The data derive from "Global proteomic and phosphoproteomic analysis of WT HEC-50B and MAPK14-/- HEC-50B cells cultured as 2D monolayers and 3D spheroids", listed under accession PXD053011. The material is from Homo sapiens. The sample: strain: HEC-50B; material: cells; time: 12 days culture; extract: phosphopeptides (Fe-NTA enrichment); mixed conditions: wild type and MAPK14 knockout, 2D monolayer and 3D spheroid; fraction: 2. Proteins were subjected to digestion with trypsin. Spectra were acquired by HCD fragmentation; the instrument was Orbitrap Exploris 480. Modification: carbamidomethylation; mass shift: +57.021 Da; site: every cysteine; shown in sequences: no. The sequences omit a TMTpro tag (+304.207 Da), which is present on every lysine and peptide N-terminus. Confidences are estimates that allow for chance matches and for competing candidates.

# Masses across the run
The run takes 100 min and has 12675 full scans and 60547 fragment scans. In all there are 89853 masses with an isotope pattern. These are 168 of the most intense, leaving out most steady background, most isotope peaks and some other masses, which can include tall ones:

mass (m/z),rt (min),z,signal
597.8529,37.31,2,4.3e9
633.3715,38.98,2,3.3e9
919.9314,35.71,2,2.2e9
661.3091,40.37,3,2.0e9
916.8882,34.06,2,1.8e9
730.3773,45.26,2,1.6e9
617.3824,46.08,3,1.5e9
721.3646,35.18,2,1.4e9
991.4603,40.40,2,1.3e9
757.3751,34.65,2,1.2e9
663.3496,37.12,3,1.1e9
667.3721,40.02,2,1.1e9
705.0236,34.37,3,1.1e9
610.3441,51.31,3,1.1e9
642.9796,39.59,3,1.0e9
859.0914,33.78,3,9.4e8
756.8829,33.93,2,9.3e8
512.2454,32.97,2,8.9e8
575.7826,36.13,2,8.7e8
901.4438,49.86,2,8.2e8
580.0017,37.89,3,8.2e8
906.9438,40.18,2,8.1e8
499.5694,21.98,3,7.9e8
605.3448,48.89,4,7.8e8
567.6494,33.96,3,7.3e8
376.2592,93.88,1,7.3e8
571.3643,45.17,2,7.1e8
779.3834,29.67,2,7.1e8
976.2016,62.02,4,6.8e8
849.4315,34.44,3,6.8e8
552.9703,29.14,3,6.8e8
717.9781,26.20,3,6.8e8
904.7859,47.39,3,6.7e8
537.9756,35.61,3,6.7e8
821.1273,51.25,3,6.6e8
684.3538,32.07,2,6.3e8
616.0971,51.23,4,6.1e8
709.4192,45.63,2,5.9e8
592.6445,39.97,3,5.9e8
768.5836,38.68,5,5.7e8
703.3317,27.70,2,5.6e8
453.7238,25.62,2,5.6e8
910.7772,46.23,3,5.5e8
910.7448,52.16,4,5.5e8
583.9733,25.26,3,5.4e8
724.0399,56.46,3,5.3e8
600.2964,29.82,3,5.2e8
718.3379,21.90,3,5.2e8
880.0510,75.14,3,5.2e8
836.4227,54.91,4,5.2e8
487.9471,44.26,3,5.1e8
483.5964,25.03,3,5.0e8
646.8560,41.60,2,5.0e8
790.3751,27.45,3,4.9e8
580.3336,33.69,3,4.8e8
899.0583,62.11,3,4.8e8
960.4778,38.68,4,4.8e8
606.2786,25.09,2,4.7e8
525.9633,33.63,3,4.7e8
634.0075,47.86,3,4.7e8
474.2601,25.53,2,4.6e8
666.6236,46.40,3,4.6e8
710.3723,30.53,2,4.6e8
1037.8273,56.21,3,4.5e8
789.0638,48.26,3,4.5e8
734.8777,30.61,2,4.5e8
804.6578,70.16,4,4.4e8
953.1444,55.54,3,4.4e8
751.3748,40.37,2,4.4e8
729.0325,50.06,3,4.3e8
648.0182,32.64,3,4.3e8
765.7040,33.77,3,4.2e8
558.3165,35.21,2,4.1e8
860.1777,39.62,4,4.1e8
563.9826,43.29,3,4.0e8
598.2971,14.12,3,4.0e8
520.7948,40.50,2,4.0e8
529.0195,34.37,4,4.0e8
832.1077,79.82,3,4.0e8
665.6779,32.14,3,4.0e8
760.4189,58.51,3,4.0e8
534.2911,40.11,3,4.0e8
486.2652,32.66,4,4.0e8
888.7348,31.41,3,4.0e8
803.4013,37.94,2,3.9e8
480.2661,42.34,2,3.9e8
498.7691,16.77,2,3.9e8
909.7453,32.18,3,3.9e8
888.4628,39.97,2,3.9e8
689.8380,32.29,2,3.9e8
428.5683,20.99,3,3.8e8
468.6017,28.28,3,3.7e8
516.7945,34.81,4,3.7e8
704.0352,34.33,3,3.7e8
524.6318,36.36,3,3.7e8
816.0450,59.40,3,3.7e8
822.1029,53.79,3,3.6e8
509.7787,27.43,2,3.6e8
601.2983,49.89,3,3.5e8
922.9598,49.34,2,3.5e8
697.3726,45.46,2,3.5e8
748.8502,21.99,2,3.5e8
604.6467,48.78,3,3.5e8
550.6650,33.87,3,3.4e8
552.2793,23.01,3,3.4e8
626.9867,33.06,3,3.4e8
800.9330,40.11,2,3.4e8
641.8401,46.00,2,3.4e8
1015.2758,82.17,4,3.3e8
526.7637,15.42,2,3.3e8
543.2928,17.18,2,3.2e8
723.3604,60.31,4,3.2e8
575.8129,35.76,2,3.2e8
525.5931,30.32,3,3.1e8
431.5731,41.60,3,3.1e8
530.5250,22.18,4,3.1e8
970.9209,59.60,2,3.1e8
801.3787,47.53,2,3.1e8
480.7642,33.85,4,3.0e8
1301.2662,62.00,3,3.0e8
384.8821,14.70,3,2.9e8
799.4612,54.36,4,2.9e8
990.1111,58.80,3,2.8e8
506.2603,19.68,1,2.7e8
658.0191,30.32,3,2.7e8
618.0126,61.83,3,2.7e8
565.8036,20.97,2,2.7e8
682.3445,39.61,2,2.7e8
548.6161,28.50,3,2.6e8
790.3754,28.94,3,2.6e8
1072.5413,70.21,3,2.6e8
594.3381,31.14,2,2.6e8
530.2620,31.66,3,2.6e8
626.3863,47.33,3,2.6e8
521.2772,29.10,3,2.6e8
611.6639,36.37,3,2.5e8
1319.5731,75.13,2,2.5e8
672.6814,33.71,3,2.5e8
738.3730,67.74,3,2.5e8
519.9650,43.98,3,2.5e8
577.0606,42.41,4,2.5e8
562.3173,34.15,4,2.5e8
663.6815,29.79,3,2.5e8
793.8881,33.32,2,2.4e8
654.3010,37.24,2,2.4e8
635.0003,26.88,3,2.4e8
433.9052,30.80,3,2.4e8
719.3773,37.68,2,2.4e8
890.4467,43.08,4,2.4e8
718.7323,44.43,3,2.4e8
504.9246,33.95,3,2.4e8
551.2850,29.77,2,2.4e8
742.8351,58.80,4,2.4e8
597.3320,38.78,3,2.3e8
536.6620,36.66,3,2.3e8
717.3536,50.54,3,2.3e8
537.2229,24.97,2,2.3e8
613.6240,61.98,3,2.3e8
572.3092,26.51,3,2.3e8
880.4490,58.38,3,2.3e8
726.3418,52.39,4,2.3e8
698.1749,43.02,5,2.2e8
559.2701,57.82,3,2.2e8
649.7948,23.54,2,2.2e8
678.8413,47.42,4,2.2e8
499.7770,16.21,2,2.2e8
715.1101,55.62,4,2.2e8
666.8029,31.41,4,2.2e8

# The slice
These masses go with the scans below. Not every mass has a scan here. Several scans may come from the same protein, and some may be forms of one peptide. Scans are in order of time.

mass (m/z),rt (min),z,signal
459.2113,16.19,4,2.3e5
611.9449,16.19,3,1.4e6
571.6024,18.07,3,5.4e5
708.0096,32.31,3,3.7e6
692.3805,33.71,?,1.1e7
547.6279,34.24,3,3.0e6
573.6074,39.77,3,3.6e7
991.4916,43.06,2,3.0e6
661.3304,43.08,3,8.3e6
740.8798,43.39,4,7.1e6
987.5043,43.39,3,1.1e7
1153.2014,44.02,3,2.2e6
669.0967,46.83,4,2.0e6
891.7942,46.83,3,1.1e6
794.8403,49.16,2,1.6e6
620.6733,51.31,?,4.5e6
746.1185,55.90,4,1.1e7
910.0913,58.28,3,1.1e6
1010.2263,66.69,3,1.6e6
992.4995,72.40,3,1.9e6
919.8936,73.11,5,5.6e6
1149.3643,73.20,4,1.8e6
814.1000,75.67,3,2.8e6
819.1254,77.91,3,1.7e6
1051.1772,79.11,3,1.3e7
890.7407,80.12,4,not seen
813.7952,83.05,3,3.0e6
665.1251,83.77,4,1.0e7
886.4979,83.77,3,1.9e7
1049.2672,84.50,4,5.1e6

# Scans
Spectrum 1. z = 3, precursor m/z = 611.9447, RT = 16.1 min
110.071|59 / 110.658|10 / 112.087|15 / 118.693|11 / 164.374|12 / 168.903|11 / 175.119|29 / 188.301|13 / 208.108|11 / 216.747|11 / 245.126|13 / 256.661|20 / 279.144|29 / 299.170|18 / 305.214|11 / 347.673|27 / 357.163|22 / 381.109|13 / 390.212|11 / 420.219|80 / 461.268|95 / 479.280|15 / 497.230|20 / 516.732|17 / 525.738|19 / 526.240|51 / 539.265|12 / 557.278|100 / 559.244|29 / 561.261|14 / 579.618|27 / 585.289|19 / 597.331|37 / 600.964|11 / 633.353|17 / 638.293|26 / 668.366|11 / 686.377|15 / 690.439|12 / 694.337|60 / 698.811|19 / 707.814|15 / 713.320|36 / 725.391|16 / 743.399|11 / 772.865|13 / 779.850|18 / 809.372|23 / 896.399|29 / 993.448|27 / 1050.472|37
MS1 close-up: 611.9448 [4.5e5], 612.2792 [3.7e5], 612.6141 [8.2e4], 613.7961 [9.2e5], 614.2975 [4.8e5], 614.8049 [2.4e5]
Interpreted peaks:
175.119 y1 +R
420.219 y4 +SAS
557.278 y5 +H
279.144 y5²⁺
694.337 y6 +H
347.673 y6²⁺
809.372 y7 +D
896.399 y8 +S
993.448 y9 +P
497.230 y9²⁺
1050.472 y10 +G
525.738 y10²⁺
561.261 y11²⁺ +A
638.293 y13²⁺ +PG
559.244 b2 +SS(ph)
713.320 b4 +PG
707.814 b11²⁺
245.126 y2-NH3
539.265 y5-H2O
516.732 y10-H2O²⁺
461.268 b2-H3PO4
686.377 b5-H3PO4
743.399 b6-H3PO4
698.811 b11-H2O²⁺
110.071 Imm-H
112.087 Imm-R-NH3
305.214 tag ion
Hits: {"SS(ph)PGAGPSDHHSASR": 0.95}
Protein: Lysine-specific demethylase 2A (KDM2A, Q9Y2K7)

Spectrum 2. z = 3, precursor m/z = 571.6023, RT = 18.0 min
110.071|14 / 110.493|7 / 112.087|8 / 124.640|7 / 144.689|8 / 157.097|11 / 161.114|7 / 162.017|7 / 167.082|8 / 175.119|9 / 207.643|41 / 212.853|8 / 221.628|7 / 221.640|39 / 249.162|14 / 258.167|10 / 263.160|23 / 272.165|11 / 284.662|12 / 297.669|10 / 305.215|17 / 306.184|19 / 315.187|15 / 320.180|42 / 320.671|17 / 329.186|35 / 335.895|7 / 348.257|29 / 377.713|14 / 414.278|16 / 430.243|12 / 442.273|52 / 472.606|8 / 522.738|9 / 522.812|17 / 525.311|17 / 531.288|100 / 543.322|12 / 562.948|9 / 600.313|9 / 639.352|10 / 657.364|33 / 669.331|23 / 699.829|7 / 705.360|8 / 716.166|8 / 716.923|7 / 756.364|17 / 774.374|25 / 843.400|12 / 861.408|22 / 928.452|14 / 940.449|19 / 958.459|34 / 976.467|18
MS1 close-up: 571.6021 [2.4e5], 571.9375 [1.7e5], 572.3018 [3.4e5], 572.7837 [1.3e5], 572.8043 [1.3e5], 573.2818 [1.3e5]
Interpreted peaks:
531.288 y5
442.273 b1 +H
221.640 b1²⁺
543.322 b2 +T
272.165 b2²⁺
657.364 b3 +N
329.186 b3²⁺
377.713 b4²⁺ +P
600.313 y6-H3PO4
774.374 y8-H3PO4
861.408 y9-H3PO4
958.459 y10-H3PO4
525.311 b2-H2O
263.160 b2-H2O²⁺
639.352 b3-H2O
320.180 b3-H2O²⁺
320.671 b3-NH3²⁺
414.278 a1
110.071 Imm-H
112.087 Imm-R-NH3
305.215 tag ion
Hits: {"HTNPSSSS(ph)PGTRT": 0.75, "HTNPSS(ph)SSPGTRT": 0.15, "HTNPSSS(ph)SPGTRT": 0.05}
Too few site-determining ions to place the modification firmly.
Protein: Transforming growth factor-beta receptor-associated protein 1 (TGFBRAP1, Q8WUH2)

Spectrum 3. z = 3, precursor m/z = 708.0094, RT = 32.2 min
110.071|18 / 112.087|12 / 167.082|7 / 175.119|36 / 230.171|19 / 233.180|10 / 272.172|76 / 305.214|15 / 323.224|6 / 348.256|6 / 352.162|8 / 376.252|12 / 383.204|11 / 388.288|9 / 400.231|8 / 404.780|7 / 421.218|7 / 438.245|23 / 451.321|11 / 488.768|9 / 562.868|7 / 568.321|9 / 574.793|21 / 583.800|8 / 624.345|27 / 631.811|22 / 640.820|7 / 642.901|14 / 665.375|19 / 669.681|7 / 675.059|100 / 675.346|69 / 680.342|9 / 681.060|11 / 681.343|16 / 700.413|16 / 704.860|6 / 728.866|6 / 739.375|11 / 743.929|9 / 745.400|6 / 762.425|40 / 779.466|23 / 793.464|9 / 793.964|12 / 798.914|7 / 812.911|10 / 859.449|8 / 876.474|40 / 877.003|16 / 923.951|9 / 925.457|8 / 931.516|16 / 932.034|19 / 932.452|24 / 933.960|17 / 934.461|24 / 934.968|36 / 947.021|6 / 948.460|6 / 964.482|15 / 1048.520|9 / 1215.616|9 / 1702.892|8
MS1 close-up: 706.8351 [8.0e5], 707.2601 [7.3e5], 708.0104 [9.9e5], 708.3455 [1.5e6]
Interpreted peaks:
175.119 y1 +R
400.231 y3 +PQ
568.321 y5 +PA
665.375 y6 +P
762.425 y7 +P
876.474 y8 +N
1048.520 y10 +GD
704.860 y13²⁺ +FGR
383.204 y3-NH3
745.400 y7-NH3
859.449 y8-NH3
739.375 y14-H3PO4²⁺
488.768 b6-H3PO4²⁺
574.793 b8-H3PO4²⁺
631.811 b9-H3PO4²⁺
680.342 b10-H3PO4²⁺
728.866 b11-H3PO4²⁺
812.911 b13-H3PO4²⁺
112.087 Imm-R-NH3
305.214 tag ion
Hits: {"NQS(ph)FGRGDNPPPAPQR": 0.98}
Protein: Semaphorin-6A (SEMA6A, Q9H2E6)

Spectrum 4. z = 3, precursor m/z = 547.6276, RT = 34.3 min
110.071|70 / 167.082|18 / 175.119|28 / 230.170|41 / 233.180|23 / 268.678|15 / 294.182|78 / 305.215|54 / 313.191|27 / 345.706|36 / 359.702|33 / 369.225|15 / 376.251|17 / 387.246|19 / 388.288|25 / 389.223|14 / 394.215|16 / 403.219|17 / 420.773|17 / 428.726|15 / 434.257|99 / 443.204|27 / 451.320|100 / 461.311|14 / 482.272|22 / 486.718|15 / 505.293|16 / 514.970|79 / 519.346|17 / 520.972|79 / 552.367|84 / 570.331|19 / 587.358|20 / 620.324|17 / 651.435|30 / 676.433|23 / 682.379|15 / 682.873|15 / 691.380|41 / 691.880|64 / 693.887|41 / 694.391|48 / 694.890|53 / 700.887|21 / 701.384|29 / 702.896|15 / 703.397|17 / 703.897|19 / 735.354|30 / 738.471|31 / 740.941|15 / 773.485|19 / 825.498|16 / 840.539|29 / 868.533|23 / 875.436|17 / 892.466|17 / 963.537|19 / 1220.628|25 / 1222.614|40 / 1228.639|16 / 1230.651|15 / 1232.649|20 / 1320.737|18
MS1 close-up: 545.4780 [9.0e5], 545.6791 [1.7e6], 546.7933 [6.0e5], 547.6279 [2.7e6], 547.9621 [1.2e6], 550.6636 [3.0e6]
Interpreted peaks:
451.320 y1 +K
552.367 y2 +T
651.435 y3 +V
738.471 y4 +S
825.498 y5 +S
461.311 b1 +R
587.358 b3-H3PO4
294.182 b3-H3PO4²⁺
359.702 b4-H3PO4²⁺
403.219 b5-H3PO4²⁺
443.204 b5-H2O²⁺
892.466 b6-H3PO4
486.718 b6-H2O²⁺
514.970 p-H3PO4³⁺
305.215 tag ion
Hits: {"RGS(ph)MSSVTK": 0.99}
Protein: Semaphorin-6A (SEMA6A, Q9H2E6)

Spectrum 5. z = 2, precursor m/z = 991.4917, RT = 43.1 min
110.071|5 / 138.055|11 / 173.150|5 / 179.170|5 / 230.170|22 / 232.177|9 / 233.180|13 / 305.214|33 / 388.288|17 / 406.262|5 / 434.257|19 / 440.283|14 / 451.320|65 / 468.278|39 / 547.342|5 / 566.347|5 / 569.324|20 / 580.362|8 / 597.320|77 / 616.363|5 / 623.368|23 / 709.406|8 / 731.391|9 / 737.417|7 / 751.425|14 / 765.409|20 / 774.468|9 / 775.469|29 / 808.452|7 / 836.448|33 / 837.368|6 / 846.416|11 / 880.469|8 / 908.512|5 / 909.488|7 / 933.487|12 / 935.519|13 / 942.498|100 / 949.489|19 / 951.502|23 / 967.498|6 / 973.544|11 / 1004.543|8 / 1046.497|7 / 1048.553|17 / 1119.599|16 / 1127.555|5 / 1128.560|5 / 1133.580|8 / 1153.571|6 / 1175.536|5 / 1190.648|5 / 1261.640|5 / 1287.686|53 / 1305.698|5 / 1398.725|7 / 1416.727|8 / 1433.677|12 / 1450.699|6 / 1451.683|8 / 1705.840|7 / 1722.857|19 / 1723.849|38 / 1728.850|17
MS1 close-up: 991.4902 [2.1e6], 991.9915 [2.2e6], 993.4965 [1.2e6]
Interpreted peaks:
451.320 y1 +K
566.347 y2 +D
623.368 y3 +G
751.425 y4 +Q
880.469 y5 +E
468.278 b1 +Y
597.320 b2 +E
765.409 b4 +PA
836.448 b5 +A
935.519 b6 +V
949.489 y6-H3PO4
1048.553 y7-H3PO4
1119.599 y8-H3PO4
1287.686 y10-H3PO4
1416.727 y11-H3PO4
1004.543 b7-H3PO4
1133.580 b8-H3PO4
1261.640 b9-H3PO4
1433.677 b11-H3PO4
440.283 a1
569.324 a2
737.417 a4
808.452 a5
942.498 p-H3PO4²⁺
305.214 tag ion
Hits: {"YEPAAVS(ph)EQGDK": 0.99}
Protein: Sodium/potassium-transporting ATPase subunit alpha-1 (ATP1A1, P05023)

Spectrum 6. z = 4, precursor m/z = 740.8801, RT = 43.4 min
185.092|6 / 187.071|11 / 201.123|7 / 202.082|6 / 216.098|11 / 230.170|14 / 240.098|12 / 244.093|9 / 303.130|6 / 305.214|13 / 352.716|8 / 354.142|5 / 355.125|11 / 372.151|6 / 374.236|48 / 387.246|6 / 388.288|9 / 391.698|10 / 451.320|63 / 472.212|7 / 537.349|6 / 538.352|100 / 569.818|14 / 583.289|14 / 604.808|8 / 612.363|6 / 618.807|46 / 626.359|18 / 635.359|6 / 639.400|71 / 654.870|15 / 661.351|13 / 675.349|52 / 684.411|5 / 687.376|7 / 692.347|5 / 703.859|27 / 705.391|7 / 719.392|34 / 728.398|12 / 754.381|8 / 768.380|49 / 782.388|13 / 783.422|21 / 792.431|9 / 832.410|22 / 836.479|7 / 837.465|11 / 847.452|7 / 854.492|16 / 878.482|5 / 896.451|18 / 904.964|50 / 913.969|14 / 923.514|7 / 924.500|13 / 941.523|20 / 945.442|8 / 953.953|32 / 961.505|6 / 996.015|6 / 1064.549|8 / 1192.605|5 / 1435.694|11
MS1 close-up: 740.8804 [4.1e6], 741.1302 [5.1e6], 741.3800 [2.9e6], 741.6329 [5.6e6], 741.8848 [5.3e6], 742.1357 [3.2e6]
Interpreted peaks:
451.320 y1 +K
538.352 y2 +S
639.400 y3 +T
854.492 y5 +NT
941.523 y6 +S
472.212 b1 +S(ph)
782.388 b4 +PGR
391.698 b4²⁺
583.289 b8²⁺
618.807 b9²⁺ +A
675.349 b10²⁺ +L
703.859 b11²⁺ +G
768.380 b12²⁺ +E
832.410 b13²⁺ +Q
953.953 b15²⁺ +QD
836.479 y5-H2O
837.465 y5-NH3
923.514 y6-H2O
924.500 y6-NH3
684.411 b4-H3PO4
569.818 b9-H3PO4²⁺
626.359 b10-H3PO4²⁺
654.870 b11-H3PO4²⁺
719.392 b12-H3PO4²⁺
783.422 b13-H3PO4²⁺
847.452 b14-H3PO4²⁺
904.964 b15-H3PO4²⁺
945.442 b15-NH3²⁺
961.505 b16-H3PO4²⁺
187.071 int GE
201.123 int LS
202.082 int SN
216.098 int NT
244.093 int QD
303.130 int SNT
372.151 int QQD
305.214 tag ion
Hits: {"S(ph)PGRPTQGALGEQQDLSNTTSK": 0.99}
Protein: Transcriptional activator GLI3 (GLI3, P10071)

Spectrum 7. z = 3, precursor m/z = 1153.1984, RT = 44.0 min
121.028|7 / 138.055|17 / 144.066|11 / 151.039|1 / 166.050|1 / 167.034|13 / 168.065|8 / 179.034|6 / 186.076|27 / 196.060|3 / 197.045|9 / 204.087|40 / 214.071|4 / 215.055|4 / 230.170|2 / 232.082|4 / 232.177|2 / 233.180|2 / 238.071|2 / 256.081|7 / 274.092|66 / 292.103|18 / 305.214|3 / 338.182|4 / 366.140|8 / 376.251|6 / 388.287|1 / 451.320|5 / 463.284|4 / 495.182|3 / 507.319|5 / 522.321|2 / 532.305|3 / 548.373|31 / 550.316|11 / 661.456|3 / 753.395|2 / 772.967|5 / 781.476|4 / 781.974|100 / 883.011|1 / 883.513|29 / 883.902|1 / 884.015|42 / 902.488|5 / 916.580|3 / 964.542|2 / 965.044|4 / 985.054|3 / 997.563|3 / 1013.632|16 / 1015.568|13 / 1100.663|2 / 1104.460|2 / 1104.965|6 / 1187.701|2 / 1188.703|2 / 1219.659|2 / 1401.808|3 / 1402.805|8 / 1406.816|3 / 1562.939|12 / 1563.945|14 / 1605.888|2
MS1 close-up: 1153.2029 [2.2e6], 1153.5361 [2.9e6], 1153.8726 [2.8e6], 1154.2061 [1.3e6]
Interpreted peaks:
451.320 y1 +K
548.373 y2 +P
661.456 y3 +L
916.580 y6 +PGT
1013.632 y7 +P
507.319 y7²⁺
1100.663 y8 +S
1187.701 y9 +S
376.251 b1 +A
463.284 b2 +S
550.316 b3 +S
902.488 b7
1015.568 b8 +L
532.305 b3-H2O
997.563 b8-H2O
522.321 a3
138.055 HexNAc fragment
144.066 HexNAc fragment
168.065 HexNAc-2H2O
186.076 HexNAc-H2O
204.087 HexNAc
274.092 NeuAc-H2O
292.103 NeuAc
366.140 HexHexNAc
781.974 Y0²⁺
883.513 Y1²⁺
1562.939 Y0
305.214 tag ion
884.015 Y1²⁺ isotope
1188.703 y9 isotope
1563.945 Y0 isotope
Hits: {"ASSPPGTLPK, carrying O-linked sugar of composition HexNAc2Hex2NeuAc4 (+1894.646 Da) at an undetermined site": 0.90}
Protein: Syndecan-3 (SDC3, O75056)

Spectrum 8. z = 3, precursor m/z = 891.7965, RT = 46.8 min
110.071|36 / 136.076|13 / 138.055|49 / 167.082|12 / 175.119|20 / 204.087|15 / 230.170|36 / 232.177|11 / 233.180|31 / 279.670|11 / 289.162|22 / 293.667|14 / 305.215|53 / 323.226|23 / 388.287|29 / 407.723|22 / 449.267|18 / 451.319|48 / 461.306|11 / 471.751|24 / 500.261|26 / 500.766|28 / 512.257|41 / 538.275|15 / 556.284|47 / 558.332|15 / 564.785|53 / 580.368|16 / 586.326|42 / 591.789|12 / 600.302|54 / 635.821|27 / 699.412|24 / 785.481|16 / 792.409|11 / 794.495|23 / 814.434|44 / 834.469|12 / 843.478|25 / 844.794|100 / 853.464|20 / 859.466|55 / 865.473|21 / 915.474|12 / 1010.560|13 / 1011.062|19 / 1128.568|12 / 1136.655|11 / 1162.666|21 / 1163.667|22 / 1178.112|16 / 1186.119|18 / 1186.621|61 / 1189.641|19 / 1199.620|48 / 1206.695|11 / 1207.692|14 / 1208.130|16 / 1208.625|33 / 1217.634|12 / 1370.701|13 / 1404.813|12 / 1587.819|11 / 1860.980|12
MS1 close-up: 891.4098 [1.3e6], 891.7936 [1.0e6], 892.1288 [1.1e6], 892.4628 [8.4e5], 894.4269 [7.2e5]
Interpreted peaks:
175.119 y1 +R
289.162 y2 +N
449.267 b2 +GS
586.326 b3 +H
293.667 b3²⁺
699.412 b4 +L
814.434 b5 +D
407.723 b5²⁺
471.751 b6²⁺ +Q
500.261 b7²⁺ +G
1128.568 b8 +E
564.785 b8²⁺
600.302 b9²⁺ +A
635.821 b10²⁺ +A
1587.819 b13 +VAF
1010.560 b14²⁺ +K
556.284 y5-H3PO4
1206.695 y8-H3PO4
591.789 b9-NH3²⁺
558.332 a3
110.071 Imm-H
305.215 tag ion
500.766 b7²⁺ isotope
1011.062 b14²⁺ isotope
1207.692 y8-H3PO4 isotope
Hits: {"GSHLDQGEAAVAFKPTS(ph)NR": 0.85, "GSHLDQGEAAVAFKPT(ph)SNR": 0.15}
Too few site-determining ions to place the modification firmly.
Protein: Epidermal growth factor receptor kinase substrate 8 (EPS8, Q12929)

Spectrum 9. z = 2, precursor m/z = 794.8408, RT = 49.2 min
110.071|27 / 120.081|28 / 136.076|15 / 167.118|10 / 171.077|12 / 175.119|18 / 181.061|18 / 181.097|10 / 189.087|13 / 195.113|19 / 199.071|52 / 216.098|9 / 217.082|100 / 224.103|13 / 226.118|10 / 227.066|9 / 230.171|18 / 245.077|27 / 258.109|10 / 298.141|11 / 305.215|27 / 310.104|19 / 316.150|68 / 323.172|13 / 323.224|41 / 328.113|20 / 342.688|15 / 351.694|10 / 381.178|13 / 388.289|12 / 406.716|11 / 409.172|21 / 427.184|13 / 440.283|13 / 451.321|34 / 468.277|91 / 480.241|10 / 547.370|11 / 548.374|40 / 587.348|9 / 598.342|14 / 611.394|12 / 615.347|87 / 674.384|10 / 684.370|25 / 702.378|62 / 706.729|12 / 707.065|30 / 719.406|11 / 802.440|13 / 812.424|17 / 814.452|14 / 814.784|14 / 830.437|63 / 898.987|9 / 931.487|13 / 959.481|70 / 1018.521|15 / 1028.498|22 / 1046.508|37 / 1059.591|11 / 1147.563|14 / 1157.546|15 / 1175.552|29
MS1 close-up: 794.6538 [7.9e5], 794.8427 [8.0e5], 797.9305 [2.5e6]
Interpreted peaks:
468.277 b1 +Y
615.347 b2 +F
702.378 b3 +S
830.437 b4 +Q
959.481 b5 +E
1046.508 b6 +S
1175.552 b7 +E
217.082 y2-H3PO4
316.150 y3-H3PO4
684.370 b3-H2O
812.424 b4-H2O
1028.498 b6-H2O
1157.546 b7-H2O
440.283 a1
587.348 a2
674.384 a3
802.440 a4
931.487 a5
1018.521 a6
1147.563 a7
216.098 int SQ
258.109 int QE
120.081 Imm-F
136.076 Imm-Y
305.215 tag ion
Hits: {"YFSQESEVS(ph)E": 0.99}
Protein: Keratin, type II cytoskeletal 80 (KRT80, Q6KB66) (or a close relative), a common contaminant

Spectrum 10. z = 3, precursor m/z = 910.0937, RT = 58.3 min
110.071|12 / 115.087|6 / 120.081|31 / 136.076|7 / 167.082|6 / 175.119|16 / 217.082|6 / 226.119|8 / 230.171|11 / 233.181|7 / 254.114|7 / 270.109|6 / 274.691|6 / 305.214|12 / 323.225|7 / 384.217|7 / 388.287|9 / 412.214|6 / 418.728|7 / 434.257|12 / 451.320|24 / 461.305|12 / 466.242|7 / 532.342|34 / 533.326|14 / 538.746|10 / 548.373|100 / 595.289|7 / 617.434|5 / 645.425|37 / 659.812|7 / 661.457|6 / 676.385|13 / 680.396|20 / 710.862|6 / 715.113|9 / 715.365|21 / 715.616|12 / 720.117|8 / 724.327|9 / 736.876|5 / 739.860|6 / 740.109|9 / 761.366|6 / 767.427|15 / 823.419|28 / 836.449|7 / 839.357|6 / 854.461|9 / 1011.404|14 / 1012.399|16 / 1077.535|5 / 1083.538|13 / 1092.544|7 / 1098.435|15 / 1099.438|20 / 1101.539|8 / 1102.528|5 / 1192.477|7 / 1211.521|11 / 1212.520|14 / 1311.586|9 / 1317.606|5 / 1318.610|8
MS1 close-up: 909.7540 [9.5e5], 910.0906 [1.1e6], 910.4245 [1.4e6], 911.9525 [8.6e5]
Interpreted peaks: none
Hits: none found

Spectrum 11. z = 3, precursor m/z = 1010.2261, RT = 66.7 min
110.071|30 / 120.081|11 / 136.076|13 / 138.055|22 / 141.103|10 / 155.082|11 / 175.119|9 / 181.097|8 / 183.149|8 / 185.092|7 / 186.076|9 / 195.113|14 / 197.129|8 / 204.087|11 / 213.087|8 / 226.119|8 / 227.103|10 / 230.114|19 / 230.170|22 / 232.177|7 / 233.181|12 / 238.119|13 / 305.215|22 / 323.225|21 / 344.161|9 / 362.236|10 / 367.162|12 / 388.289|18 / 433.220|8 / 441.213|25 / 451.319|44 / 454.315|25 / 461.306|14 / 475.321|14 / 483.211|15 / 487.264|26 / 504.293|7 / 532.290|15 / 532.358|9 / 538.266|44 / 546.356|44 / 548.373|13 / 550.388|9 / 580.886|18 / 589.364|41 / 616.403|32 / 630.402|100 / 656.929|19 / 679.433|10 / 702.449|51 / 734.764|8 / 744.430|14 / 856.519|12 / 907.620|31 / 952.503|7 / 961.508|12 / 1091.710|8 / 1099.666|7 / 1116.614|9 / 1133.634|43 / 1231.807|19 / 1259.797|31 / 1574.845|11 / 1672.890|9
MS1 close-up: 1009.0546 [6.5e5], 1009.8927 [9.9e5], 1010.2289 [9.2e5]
Interpreted peaks: none
Hits: no peptide assigned

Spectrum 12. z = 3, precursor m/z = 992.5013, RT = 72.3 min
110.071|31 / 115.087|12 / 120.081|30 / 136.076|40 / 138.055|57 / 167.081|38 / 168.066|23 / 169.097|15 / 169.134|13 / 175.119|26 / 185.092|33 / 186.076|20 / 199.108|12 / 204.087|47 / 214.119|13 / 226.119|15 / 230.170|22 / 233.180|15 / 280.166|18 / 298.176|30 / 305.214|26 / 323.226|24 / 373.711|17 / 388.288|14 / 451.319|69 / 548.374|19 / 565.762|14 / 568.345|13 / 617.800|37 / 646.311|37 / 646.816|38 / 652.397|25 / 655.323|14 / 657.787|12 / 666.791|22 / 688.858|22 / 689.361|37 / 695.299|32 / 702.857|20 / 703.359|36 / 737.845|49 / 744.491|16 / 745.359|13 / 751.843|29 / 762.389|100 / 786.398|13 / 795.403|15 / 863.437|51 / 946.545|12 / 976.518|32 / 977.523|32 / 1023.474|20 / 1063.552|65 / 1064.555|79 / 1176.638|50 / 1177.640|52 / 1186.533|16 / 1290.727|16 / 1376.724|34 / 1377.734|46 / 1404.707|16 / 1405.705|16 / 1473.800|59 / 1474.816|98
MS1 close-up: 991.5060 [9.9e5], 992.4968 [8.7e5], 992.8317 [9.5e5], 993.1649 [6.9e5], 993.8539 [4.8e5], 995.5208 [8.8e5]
Interpreted peaks:
175.119 y1 +R
762.389 y6
863.437 y7 +T
976.518 y8 +L
1063.552 y9 +S
1176.638 y10 +L
1473.800 y13 +PSL
565.762 b7²⁺
666.791 b9²⁺ +SD
695.299 b10²⁺ +G
751.843 b11²⁺ +L
745.359 y6-NH3
373.711 b4-H3PO4²⁺
617.800 b9-H3PO4²⁺
657.787 b9-H2O²⁺
646.311 b10-H3PO4²⁺
1404.707 b11-H3PO4
702.857 b11-H3PO4²⁺
280.166 int LPS-H2O
298.176 int LPS
136.076 Imm-Y
305.214 tag ion
646.816 b10-H3PO4²⁺ isotope
977.523 y8 isotope
1064.555 y9 isotope
1177.640 y10 isotope
1405.705 b11-H3PO4 isotope
1474.816 y13 isotope
Hits: {"RSS(ph)EASQSDGLPSLLSLTPAQQYR": 0.50, "RS(ph)SEASQSDGLPSLLSLTPAQQYR": 0.30, "RSSEAS(ph)QSDGLPSLLSLTPAQQYR": 0.05}
Too few site-determining ions to place the modification firmly.
Protein: Transcriptional activator GLI3 (GLI3, P10071)

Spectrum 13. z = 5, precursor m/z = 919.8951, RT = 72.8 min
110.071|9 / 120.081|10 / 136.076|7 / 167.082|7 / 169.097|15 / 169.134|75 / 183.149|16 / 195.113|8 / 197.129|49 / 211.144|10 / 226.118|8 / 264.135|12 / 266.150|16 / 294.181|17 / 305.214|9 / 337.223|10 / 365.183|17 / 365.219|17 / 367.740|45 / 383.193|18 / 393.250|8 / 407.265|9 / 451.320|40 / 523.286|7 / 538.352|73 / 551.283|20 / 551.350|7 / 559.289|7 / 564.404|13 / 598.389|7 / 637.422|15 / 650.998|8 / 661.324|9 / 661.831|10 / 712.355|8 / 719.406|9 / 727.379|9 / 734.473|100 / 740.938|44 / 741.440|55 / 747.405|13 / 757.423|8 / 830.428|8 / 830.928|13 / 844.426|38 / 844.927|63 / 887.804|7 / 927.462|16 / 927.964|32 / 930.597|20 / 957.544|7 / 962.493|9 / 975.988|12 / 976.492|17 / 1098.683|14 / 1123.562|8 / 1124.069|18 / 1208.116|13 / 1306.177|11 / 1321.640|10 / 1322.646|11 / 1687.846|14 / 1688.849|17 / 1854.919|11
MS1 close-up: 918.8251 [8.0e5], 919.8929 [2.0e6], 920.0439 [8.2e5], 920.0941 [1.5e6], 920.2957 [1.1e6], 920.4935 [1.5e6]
Interpreted peaks:
451.320 y1 +K
538.352 y2 +S
637.422 y3 +V
734.473 y4 +P
367.740 y4²⁺
930.597 y6 +PV
1098.683 y8 +PA
740.938 y12²⁺
661.324 b9²⁺
1687.846 b13
844.426 b13²⁺
559.289 b7-H2O²⁺
927.462 b15-H3PO4²⁺
975.988 b16-H3PO4²⁺
1123.562 b19-H3PO4²⁺
266.150 int PPA
294.181 int PVP
365.219 int PAPV
383.193 int PPST
393.250 int PVPV
407.265 int PVPL
551.283 int PPSTPA
136.076 Imm-Y
305.214 tag ion
661.831 b9²⁺ isotope
741.440 y12²⁺ isotope
844.927 b13²⁺ isotope
927.964 b15-H3PO4²⁺ isotope
976.492 b16-H3PO4²⁺ isotope
1124.069 b19-H3PO4²⁺ isotope
1688.849 b13 isotope
Hits: {"MEYGPRPADTPPAPS(ph)PPPTPAPVPVPLPPSTPAPVPVSK with an M+1 precursor": 0.90}
Protein: Epidermal growth factor receptor kinase substrate 8 (EPS8, Q12929)

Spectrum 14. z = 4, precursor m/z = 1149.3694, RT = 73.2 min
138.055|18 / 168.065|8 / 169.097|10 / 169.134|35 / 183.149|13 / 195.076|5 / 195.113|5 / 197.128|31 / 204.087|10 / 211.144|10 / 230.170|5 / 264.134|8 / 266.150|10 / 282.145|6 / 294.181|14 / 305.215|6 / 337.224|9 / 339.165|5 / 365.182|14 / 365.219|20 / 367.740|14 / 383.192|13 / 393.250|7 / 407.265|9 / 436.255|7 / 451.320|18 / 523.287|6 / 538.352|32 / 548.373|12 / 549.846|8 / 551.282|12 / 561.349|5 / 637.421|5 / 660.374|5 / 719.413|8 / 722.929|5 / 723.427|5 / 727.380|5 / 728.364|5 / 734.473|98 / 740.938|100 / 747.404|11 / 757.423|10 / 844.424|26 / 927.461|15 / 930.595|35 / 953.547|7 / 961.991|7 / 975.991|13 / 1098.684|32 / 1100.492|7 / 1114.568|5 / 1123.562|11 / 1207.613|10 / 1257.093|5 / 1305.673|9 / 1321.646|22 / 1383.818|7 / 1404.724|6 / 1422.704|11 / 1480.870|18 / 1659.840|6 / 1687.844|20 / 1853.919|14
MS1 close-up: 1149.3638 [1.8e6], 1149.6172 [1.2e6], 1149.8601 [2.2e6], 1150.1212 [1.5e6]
Interpreted peaks:
451.320 y1 +K
538.352 y2 +S
637.421 y3 +V
734.473 y4 +P
367.740 y4²⁺
930.595 y6 +PV
1098.684 y8 +PA
549.846 y8²⁺
1383.818 y11 +PST
1480.870 y12 +P
740.938 y12²⁺
436.255 b1 +M
728.364 b3 +EY
1321.646 b9
1422.704 b10 +T
1687.844 b13 +PPA
844.424 b13²⁺
1853.919 b15-H3PO4
927.461 b15-H3PO4²⁺
975.991 b16-H3PO4²⁺
1123.562 b19-H3PO4²⁺
1207.613 b21-H3PO4²⁺
1305.673 b23-H3PO4²⁺
1659.840 a13
169.097 int PA
169.134 int PV-CO
183.149 int PL-CO
195.113 int PP
197.128 int PV
211.144 int PL
264.134 int PPS-H2O
266.150 int PPA
282.145 int PPS
294.181 int PVP
365.219 int PAPV
383.192 int PPST
393.250 int PVPV
407.265 int PVPL
551.282 int PPSTPA
305.215 tag ion
Hits: {"MEYGPRPADTPPAPS(ph)PPPTPAPVPVPLPPSTPAPVPVSK": 0.90}
Protein: Epidermal growth factor receptor kinase substrate 8 (EPS8, Q12929)

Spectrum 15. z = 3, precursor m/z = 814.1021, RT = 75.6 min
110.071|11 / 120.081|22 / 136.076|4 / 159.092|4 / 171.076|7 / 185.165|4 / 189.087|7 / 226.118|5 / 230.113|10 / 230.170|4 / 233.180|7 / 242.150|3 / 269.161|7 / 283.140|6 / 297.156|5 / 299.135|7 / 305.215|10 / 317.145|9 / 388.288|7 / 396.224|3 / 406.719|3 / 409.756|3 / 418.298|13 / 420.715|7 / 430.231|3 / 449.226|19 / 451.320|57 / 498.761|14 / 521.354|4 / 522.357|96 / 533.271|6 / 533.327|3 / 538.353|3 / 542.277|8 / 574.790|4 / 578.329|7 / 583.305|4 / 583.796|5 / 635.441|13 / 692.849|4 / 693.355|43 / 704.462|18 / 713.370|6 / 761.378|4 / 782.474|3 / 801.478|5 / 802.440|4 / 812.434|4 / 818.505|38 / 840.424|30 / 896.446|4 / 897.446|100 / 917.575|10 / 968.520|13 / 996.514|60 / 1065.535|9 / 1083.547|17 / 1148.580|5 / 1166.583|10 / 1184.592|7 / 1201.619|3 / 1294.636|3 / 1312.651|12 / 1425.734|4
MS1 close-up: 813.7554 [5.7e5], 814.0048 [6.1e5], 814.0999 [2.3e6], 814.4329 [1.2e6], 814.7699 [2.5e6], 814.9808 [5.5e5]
Interpreted peaks:
451.320 y1 +K
522.357 y2 +A
635.441 y3 +I
802.440 y4 +S(ph)
418.298 b1 +L
578.329 b2 +C
693.355 b3 +D
840.424 b4 +F
897.446 b5 +G
996.514 b6 +V
1083.547 b7 +S
1184.592 b8 +T
1312.651 b9 +Q
1425.734 b10 +L
704.462 y4-H3PO4
818.505 y5-H3PO4
409.756 y5-H3PO4²⁺
917.575 y6-H3PO4
1065.535 b7-H2O
1166.583 b8-H2O
1294.636 b9-H2O
812.434 a4
968.520 a6
171.076 int ST-H2O
189.087 int ST
230.113 int TQ
242.150 int QL
299.135 int STQ-H2O
317.145 int STQ
430.231 int STQL
120.081 Imm-F
305.215 tag ion
Hits: {"LCDFGVSTQLVNS(ph)IAK": 0.99}
Protein: Dual specificity mitogen-activated protein kinase kinase 5 (MAP2K5, Q13163)

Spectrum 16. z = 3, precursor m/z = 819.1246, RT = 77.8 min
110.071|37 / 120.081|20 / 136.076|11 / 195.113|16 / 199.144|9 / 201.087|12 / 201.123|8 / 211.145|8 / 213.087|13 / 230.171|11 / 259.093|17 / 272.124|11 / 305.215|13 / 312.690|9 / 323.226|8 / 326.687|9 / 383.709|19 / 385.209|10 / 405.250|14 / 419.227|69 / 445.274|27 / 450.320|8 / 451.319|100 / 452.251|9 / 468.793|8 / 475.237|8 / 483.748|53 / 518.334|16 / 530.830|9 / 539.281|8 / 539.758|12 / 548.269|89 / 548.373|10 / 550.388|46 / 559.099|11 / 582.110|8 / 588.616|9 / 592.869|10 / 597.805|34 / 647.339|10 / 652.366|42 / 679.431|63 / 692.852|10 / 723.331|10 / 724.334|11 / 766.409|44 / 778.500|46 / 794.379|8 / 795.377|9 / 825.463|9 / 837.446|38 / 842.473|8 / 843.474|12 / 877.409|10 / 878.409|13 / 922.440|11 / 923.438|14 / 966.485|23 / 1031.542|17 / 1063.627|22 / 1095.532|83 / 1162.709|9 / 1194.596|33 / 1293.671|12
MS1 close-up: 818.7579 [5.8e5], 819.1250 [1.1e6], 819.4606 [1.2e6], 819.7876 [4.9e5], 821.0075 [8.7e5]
Interpreted peaks:
451.319 y1 +K
550.388 y2 +V
679.431 y3 +E
778.500 y4 +V
1063.627 y7 +GDL
1162.709 y8 +V
452.251 b1 +M(ox)
539.281 b2 +S
652.366 b3 +I
766.409 b4 +N
837.446 b5 +A
966.485 b6 +E
1095.532 b7 +E
1194.596 b8 +V
1293.671 b9 +V
199.144 int VV
201.087 int AE
201.123 int SI
259.093 int EE
272.124 int VGD
385.209 int VGDL
305.215 tag ion
Hits: {"M(ox)SINAEEVVVGDLVEVK": 0.99}
Protein: Sodium/potassium-transporting ATPase subunit alpha-1 (ATP1A1, P05023)

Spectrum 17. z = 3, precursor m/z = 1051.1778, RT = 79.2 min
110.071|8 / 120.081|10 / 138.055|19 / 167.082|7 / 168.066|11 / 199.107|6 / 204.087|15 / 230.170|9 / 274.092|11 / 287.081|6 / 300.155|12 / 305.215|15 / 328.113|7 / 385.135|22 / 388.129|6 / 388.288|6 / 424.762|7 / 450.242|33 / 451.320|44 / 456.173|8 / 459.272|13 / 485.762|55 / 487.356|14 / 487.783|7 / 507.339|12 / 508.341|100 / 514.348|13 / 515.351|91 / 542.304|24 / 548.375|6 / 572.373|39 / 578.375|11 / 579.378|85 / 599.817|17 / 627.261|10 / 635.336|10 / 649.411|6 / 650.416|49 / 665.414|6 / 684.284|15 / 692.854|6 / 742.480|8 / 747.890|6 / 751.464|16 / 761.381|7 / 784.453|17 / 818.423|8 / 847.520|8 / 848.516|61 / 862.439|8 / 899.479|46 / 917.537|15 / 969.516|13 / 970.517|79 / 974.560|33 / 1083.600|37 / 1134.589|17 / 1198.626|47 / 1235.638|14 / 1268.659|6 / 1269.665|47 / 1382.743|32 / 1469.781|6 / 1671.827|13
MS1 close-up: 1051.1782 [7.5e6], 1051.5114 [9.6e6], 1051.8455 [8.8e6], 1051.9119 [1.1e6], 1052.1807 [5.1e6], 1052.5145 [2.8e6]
Interpreted peaks: none
Hits: unassigned

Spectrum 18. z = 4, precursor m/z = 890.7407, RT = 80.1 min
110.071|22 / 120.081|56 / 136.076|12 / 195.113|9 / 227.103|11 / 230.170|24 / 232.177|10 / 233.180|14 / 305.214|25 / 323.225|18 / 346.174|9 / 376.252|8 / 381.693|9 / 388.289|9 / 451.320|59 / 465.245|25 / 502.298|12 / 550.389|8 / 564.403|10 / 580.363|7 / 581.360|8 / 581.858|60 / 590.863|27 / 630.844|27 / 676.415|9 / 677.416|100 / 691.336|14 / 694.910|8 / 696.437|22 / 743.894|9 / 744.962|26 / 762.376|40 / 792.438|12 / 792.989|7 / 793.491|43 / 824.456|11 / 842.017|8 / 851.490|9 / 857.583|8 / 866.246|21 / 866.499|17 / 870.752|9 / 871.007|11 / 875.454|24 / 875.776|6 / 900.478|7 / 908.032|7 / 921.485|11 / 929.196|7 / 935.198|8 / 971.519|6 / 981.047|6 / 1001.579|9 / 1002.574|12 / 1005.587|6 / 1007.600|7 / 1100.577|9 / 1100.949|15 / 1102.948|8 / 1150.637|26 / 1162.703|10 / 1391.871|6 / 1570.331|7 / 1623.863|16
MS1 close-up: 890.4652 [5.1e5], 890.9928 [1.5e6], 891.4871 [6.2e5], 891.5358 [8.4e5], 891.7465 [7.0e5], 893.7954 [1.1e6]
Interpreted peaks:
451.320 y1 +K
580.363 y2 +E
677.416 y3 +P
792.438 y4 +D
921.485 y5 +E
981.047 y11²⁺
1150.637 y14²⁺ +PEI
376.252 b1 +A
630.844 b6²⁺
743.894 b8²⁺ +PE
900.478 b11²⁺ +IAE
502.298 b3-H3PO4
1162.703 b6-H3PO4
581.858 b6-H3PO4²⁺
694.910 b8-H3PO4²⁺
851.490 b11-H3PO4²⁺
908.032 b12-H3PO4²⁺
866.246 p-H3PO4⁴⁺
227.103 int PE
120.081 Imm-F
305.214 tag ion
866.499 p-H3PO4⁴⁺ isotope
Hits: {"AGS(ph)LKDPEIAELFFKEDPEK": 0.99}
Protein: Serine/threonine-protein kinase TAO1 (TAOK1, Q7L7X3)

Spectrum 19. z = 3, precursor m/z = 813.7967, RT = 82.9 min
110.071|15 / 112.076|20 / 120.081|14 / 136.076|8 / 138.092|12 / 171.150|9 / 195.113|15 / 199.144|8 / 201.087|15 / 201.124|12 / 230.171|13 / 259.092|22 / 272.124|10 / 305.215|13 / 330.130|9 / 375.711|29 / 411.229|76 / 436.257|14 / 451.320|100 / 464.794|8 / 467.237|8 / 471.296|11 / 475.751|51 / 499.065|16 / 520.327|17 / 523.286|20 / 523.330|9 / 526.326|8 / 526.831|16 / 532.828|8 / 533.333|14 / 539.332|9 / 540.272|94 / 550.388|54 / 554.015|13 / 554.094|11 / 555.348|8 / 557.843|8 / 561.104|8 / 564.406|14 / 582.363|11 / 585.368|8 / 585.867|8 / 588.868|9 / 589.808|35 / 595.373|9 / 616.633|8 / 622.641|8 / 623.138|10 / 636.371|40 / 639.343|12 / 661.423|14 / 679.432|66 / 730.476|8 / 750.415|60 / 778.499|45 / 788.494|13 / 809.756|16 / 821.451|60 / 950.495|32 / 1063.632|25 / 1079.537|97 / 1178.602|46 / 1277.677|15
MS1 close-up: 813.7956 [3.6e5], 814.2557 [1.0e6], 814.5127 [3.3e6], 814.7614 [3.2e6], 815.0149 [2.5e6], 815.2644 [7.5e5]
Compared with scan 16, the neutral mass is about 15.98 Da lighter. The peaks in common include scan 16's y1, y2, y3, y4 and y7. Moved by the same mass: scan 16's b1 to 436.257, b2 to 523.286, b3 to 636.371, b4 to 750.415, b5 to 821.451.
Interpreted peaks:
451.320 y1 +K
550.388 y2 +V
679.432 y3 +E
778.499 y4 +V
1063.632 y7 +GDL
436.257 b1 +M
523.286 b2 +S
636.371 b3 +I
750.415 b4 +N
821.451 b5 +A
950.495 b6 +E
1079.537 b7 +E
1178.602 b8 +V
1277.677 b9 +V
661.423 y3-H2O
171.150 int VV-CO
199.144 int VV
201.087 int AE
201.124 int SI
259.092 int EE
272.124 int VGD
330.130 int AEE
305.215 tag ion
Hits: {"MSINAEEVVVGDLVEVK": 0.99}
Protein: Sodium/potassium-transporting ATPase subunit alpha-1 (ATP1A1, P05023)

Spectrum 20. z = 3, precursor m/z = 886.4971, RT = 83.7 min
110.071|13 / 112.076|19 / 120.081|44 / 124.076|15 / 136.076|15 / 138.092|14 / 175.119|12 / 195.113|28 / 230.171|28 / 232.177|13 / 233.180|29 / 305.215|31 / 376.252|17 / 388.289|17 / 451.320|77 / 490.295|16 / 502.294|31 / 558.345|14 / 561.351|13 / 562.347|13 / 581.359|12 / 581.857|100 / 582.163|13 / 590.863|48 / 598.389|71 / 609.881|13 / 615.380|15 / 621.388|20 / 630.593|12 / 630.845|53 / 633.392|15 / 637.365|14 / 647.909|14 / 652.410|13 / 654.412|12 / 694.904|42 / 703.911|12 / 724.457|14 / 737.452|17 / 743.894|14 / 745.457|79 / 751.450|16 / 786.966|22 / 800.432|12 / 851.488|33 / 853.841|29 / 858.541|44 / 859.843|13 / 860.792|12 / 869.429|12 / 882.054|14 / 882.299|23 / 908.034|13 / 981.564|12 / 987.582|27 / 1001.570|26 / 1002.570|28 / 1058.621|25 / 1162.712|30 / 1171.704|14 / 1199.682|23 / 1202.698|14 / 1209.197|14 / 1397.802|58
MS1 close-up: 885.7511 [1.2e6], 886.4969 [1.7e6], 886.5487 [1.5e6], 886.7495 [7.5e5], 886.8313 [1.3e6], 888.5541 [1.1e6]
Compared with scan 18, this peptide measures about 902.46 Da lighter. The peaks in common include scan 18's b1, b6²⁺, b8²⁺ and y1.
Interpreted peaks:
451.320 y1 +K
598.389 y2 +F
745.457 y3 +F
858.541 y4 +L
987.582 y5 +E
1058.621 y6 +A
1171.704 y7 +I
1397.802 y9 +PE
376.252 b1 +A
630.845 b6²⁺
743.894 b8²⁺ +PE
800.432 b9²⁺ +I
581.359 y2-NH3
502.294 b3-H3PO4
615.380 b4-H3PO4
1162.712 b6-H3PO4
581.857 b6-H3PO4²⁺
694.904 b8-H3PO4²⁺
751.450 b9-H3PO4²⁺
786.966 b10-H3PO4²⁺
851.488 b11-H3PO4²⁺
908.034 b12-H3PO4²⁺
981.564 b13-H3PO4²⁺
853.841 p-H3PO4³⁺
120.081 Imm-F
305.215 tag ion
Hits: {"AGS(ph)LKDPEIAELFFK": 0.99}
Protein: Serine/threonine-protein kinase TAO1 (TAOK1, Q7L7X3)

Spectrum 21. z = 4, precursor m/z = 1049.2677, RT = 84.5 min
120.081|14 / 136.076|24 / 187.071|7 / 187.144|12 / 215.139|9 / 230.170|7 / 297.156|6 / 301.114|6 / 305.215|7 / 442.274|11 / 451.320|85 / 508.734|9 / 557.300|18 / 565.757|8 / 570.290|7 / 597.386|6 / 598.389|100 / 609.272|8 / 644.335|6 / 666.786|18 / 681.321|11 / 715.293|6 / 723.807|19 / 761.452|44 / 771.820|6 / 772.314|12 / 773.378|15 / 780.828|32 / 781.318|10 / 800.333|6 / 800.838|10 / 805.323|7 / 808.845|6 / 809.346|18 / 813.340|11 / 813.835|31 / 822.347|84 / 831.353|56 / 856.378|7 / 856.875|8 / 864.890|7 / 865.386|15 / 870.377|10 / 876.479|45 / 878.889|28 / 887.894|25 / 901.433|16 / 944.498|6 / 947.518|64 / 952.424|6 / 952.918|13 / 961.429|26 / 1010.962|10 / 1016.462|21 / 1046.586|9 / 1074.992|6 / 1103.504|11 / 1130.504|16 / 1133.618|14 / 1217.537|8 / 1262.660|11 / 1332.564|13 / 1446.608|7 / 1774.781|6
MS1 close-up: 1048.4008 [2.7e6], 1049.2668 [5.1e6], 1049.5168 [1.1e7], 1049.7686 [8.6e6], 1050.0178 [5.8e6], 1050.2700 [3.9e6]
Interpreted peaks:
451.320 y1 +K
598.389 y2 +F
761.452 y3 +Y
876.479 y4 +D
947.518 y5 +A
1046.586 y6 +V
1133.618 y7 +S
1262.660 y8 +E
442.274 b1 +H
557.300 b2 +D
644.335 b3 +S
773.378 b4 +E
901.433 b5 +Q
1016.462 b6 +D
508.734 b6²⁺
1130.504 b7 +N
565.757 b7²⁺
1217.537 b8 +S
609.272 b8²⁺
1332.564 b9 +D
666.786 b9²⁺
1446.608 b10 +N
723.807 b10²⁺
780.828 b11²⁺ +N
831.353 b12²⁺ +T
1774.781 b13 +I
887.894 b13²⁺
961.429 b14²⁺ +F
1010.962 b15²⁺ +V
1074.992 b16²⁺ +Q
1103.504 b17²⁺ +G
715.293 b10-NH3²⁺
771.820 b11-H2O²⁺
772.314 b11-NH3²⁺
822.347 b12-H2O²⁺
878.889 b13-H2O²⁺
952.424 b14-H2O²⁺
952.918 b14-NH3²⁺
187.071 int GE
187.144 int TI-CO
215.139 int TI
301.114 int GEN
120.081 Imm-F
136.076 Imm-Y
305.215 tag ion
Hits: {"HDSEQDNSDNNTIFVQGLGENVTIESVADYFK": 0.99}
Protein: RNA-binding protein FUS (FUS, P35637)

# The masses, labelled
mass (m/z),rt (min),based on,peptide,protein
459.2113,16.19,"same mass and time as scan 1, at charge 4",SS(ph)PGAGPSDHHSASR,KDM2A
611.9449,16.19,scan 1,SS(ph)PGAGPSDHHSASR,KDM2A
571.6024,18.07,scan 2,HTNPSSSS(ph)PGTRT (site uncertain),TGFBRAP1
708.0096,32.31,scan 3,NQS(ph)FGRGDNPPPAPQR,SEMA6A
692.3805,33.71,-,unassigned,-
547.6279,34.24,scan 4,RGS(ph)MSSVTK,SEMA6A
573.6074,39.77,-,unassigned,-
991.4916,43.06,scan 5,YEPAAVS(ph)EQGDK,ATP1A1
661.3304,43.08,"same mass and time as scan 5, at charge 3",YEPAAVS(ph)EQGDK,ATP1A1
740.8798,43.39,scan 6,S(ph)PGRPTQGALGEQQDLSNTTSK,GLI3
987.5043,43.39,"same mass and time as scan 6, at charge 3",S(ph)PGRPTQGALGEQQDLSNTTSK,GLI3
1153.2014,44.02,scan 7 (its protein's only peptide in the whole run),ASSPPGTLPK + O-linked sugar of composition HexNAc2Hex2NeuAc4 (+1894.646 Da) (site open),SDC3 (rests on one peptide)
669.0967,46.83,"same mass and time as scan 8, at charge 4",GSHLDQGEAAVAFKPTS(ph)NR (site uncertain),EPS8
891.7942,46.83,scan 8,GSHLDQGEAAVAFKPTS(ph)NR (site uncertain),EPS8
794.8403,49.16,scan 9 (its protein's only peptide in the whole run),YFSQESEVS(ph)E,"KRT80 (or a close relative), a contaminant (rests on one peptide)"
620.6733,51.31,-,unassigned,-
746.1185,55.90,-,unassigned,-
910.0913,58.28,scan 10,unassigned,-
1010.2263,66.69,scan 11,unassigned,-
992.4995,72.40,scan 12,RSS(ph)EASQSDGLPSLLSLTPAQQYR (site uncertain),GLI3
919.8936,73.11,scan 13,MEYGPRPADTPPAPS(ph)PPPTPAPVPVPLPPSTPAPVPVSK with an M+1 precursor,EPS8
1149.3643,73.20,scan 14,MEYGPRPADTPPAPS(ph)PPPTPAPVPVPLPPSTPAPVPVSK,EPS8
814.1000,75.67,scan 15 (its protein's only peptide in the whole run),LCDFGVSTQLVNS(ph)IAK,MAP2K5 (rests on one peptide)
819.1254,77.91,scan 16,M(ox)SINAEEVVVGDLVEVK,ATP1A1
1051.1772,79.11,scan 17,unassigned,-
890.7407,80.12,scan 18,AGS(ph)LKDPEIAELFFKEDPEK,TAOK1
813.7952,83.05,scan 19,MSINAEEVVVGDLVEVK,ATP1A1
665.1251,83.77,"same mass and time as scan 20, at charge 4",AGS(ph)LKDPEIAELFFK,TAOK1
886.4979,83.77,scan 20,AGS(ph)LKDPEIAELFFK,TAOK1
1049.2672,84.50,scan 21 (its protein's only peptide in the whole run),HDSEQDNSDNNTIFVQGLGENVTIESVADYFK,FUS (rests on one peptide)

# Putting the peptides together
- Scans 3 and 4: 2 peptides of Semaphorin-6A (SEMA6A, Q9H2E6). These scans cover residues 696-704 and 950-965 of its 1030 residues.
- Scans 5, 16 and 19: 2 peptides of Sodium/potassium-transporting ATPase subunit alpha-1 (ATP1A1, P05023). These scans cover residues 10-21 and 178-194 of its 1023 residues.
- Scans 6 and 12: 2 peptides of Transcriptional activator GLI3 (GLI3, P10071). These scans cover residues 664-685 and 905-928 of its 1580 residues.
- Scans 8, 13 and 14: 2 peptides of Epidermal growth factor receptor kinase substrate 8 (EPS8, Q12929). These scans cover residues 501-519 and 611-649 of its 822 residues.
- Scans 18 and 20: 2 peptides of Serine/threonine-protein kinase TAO1 (TAOK1, Q7L7X3). These scans cover residues 7-26 of its 1001 residues.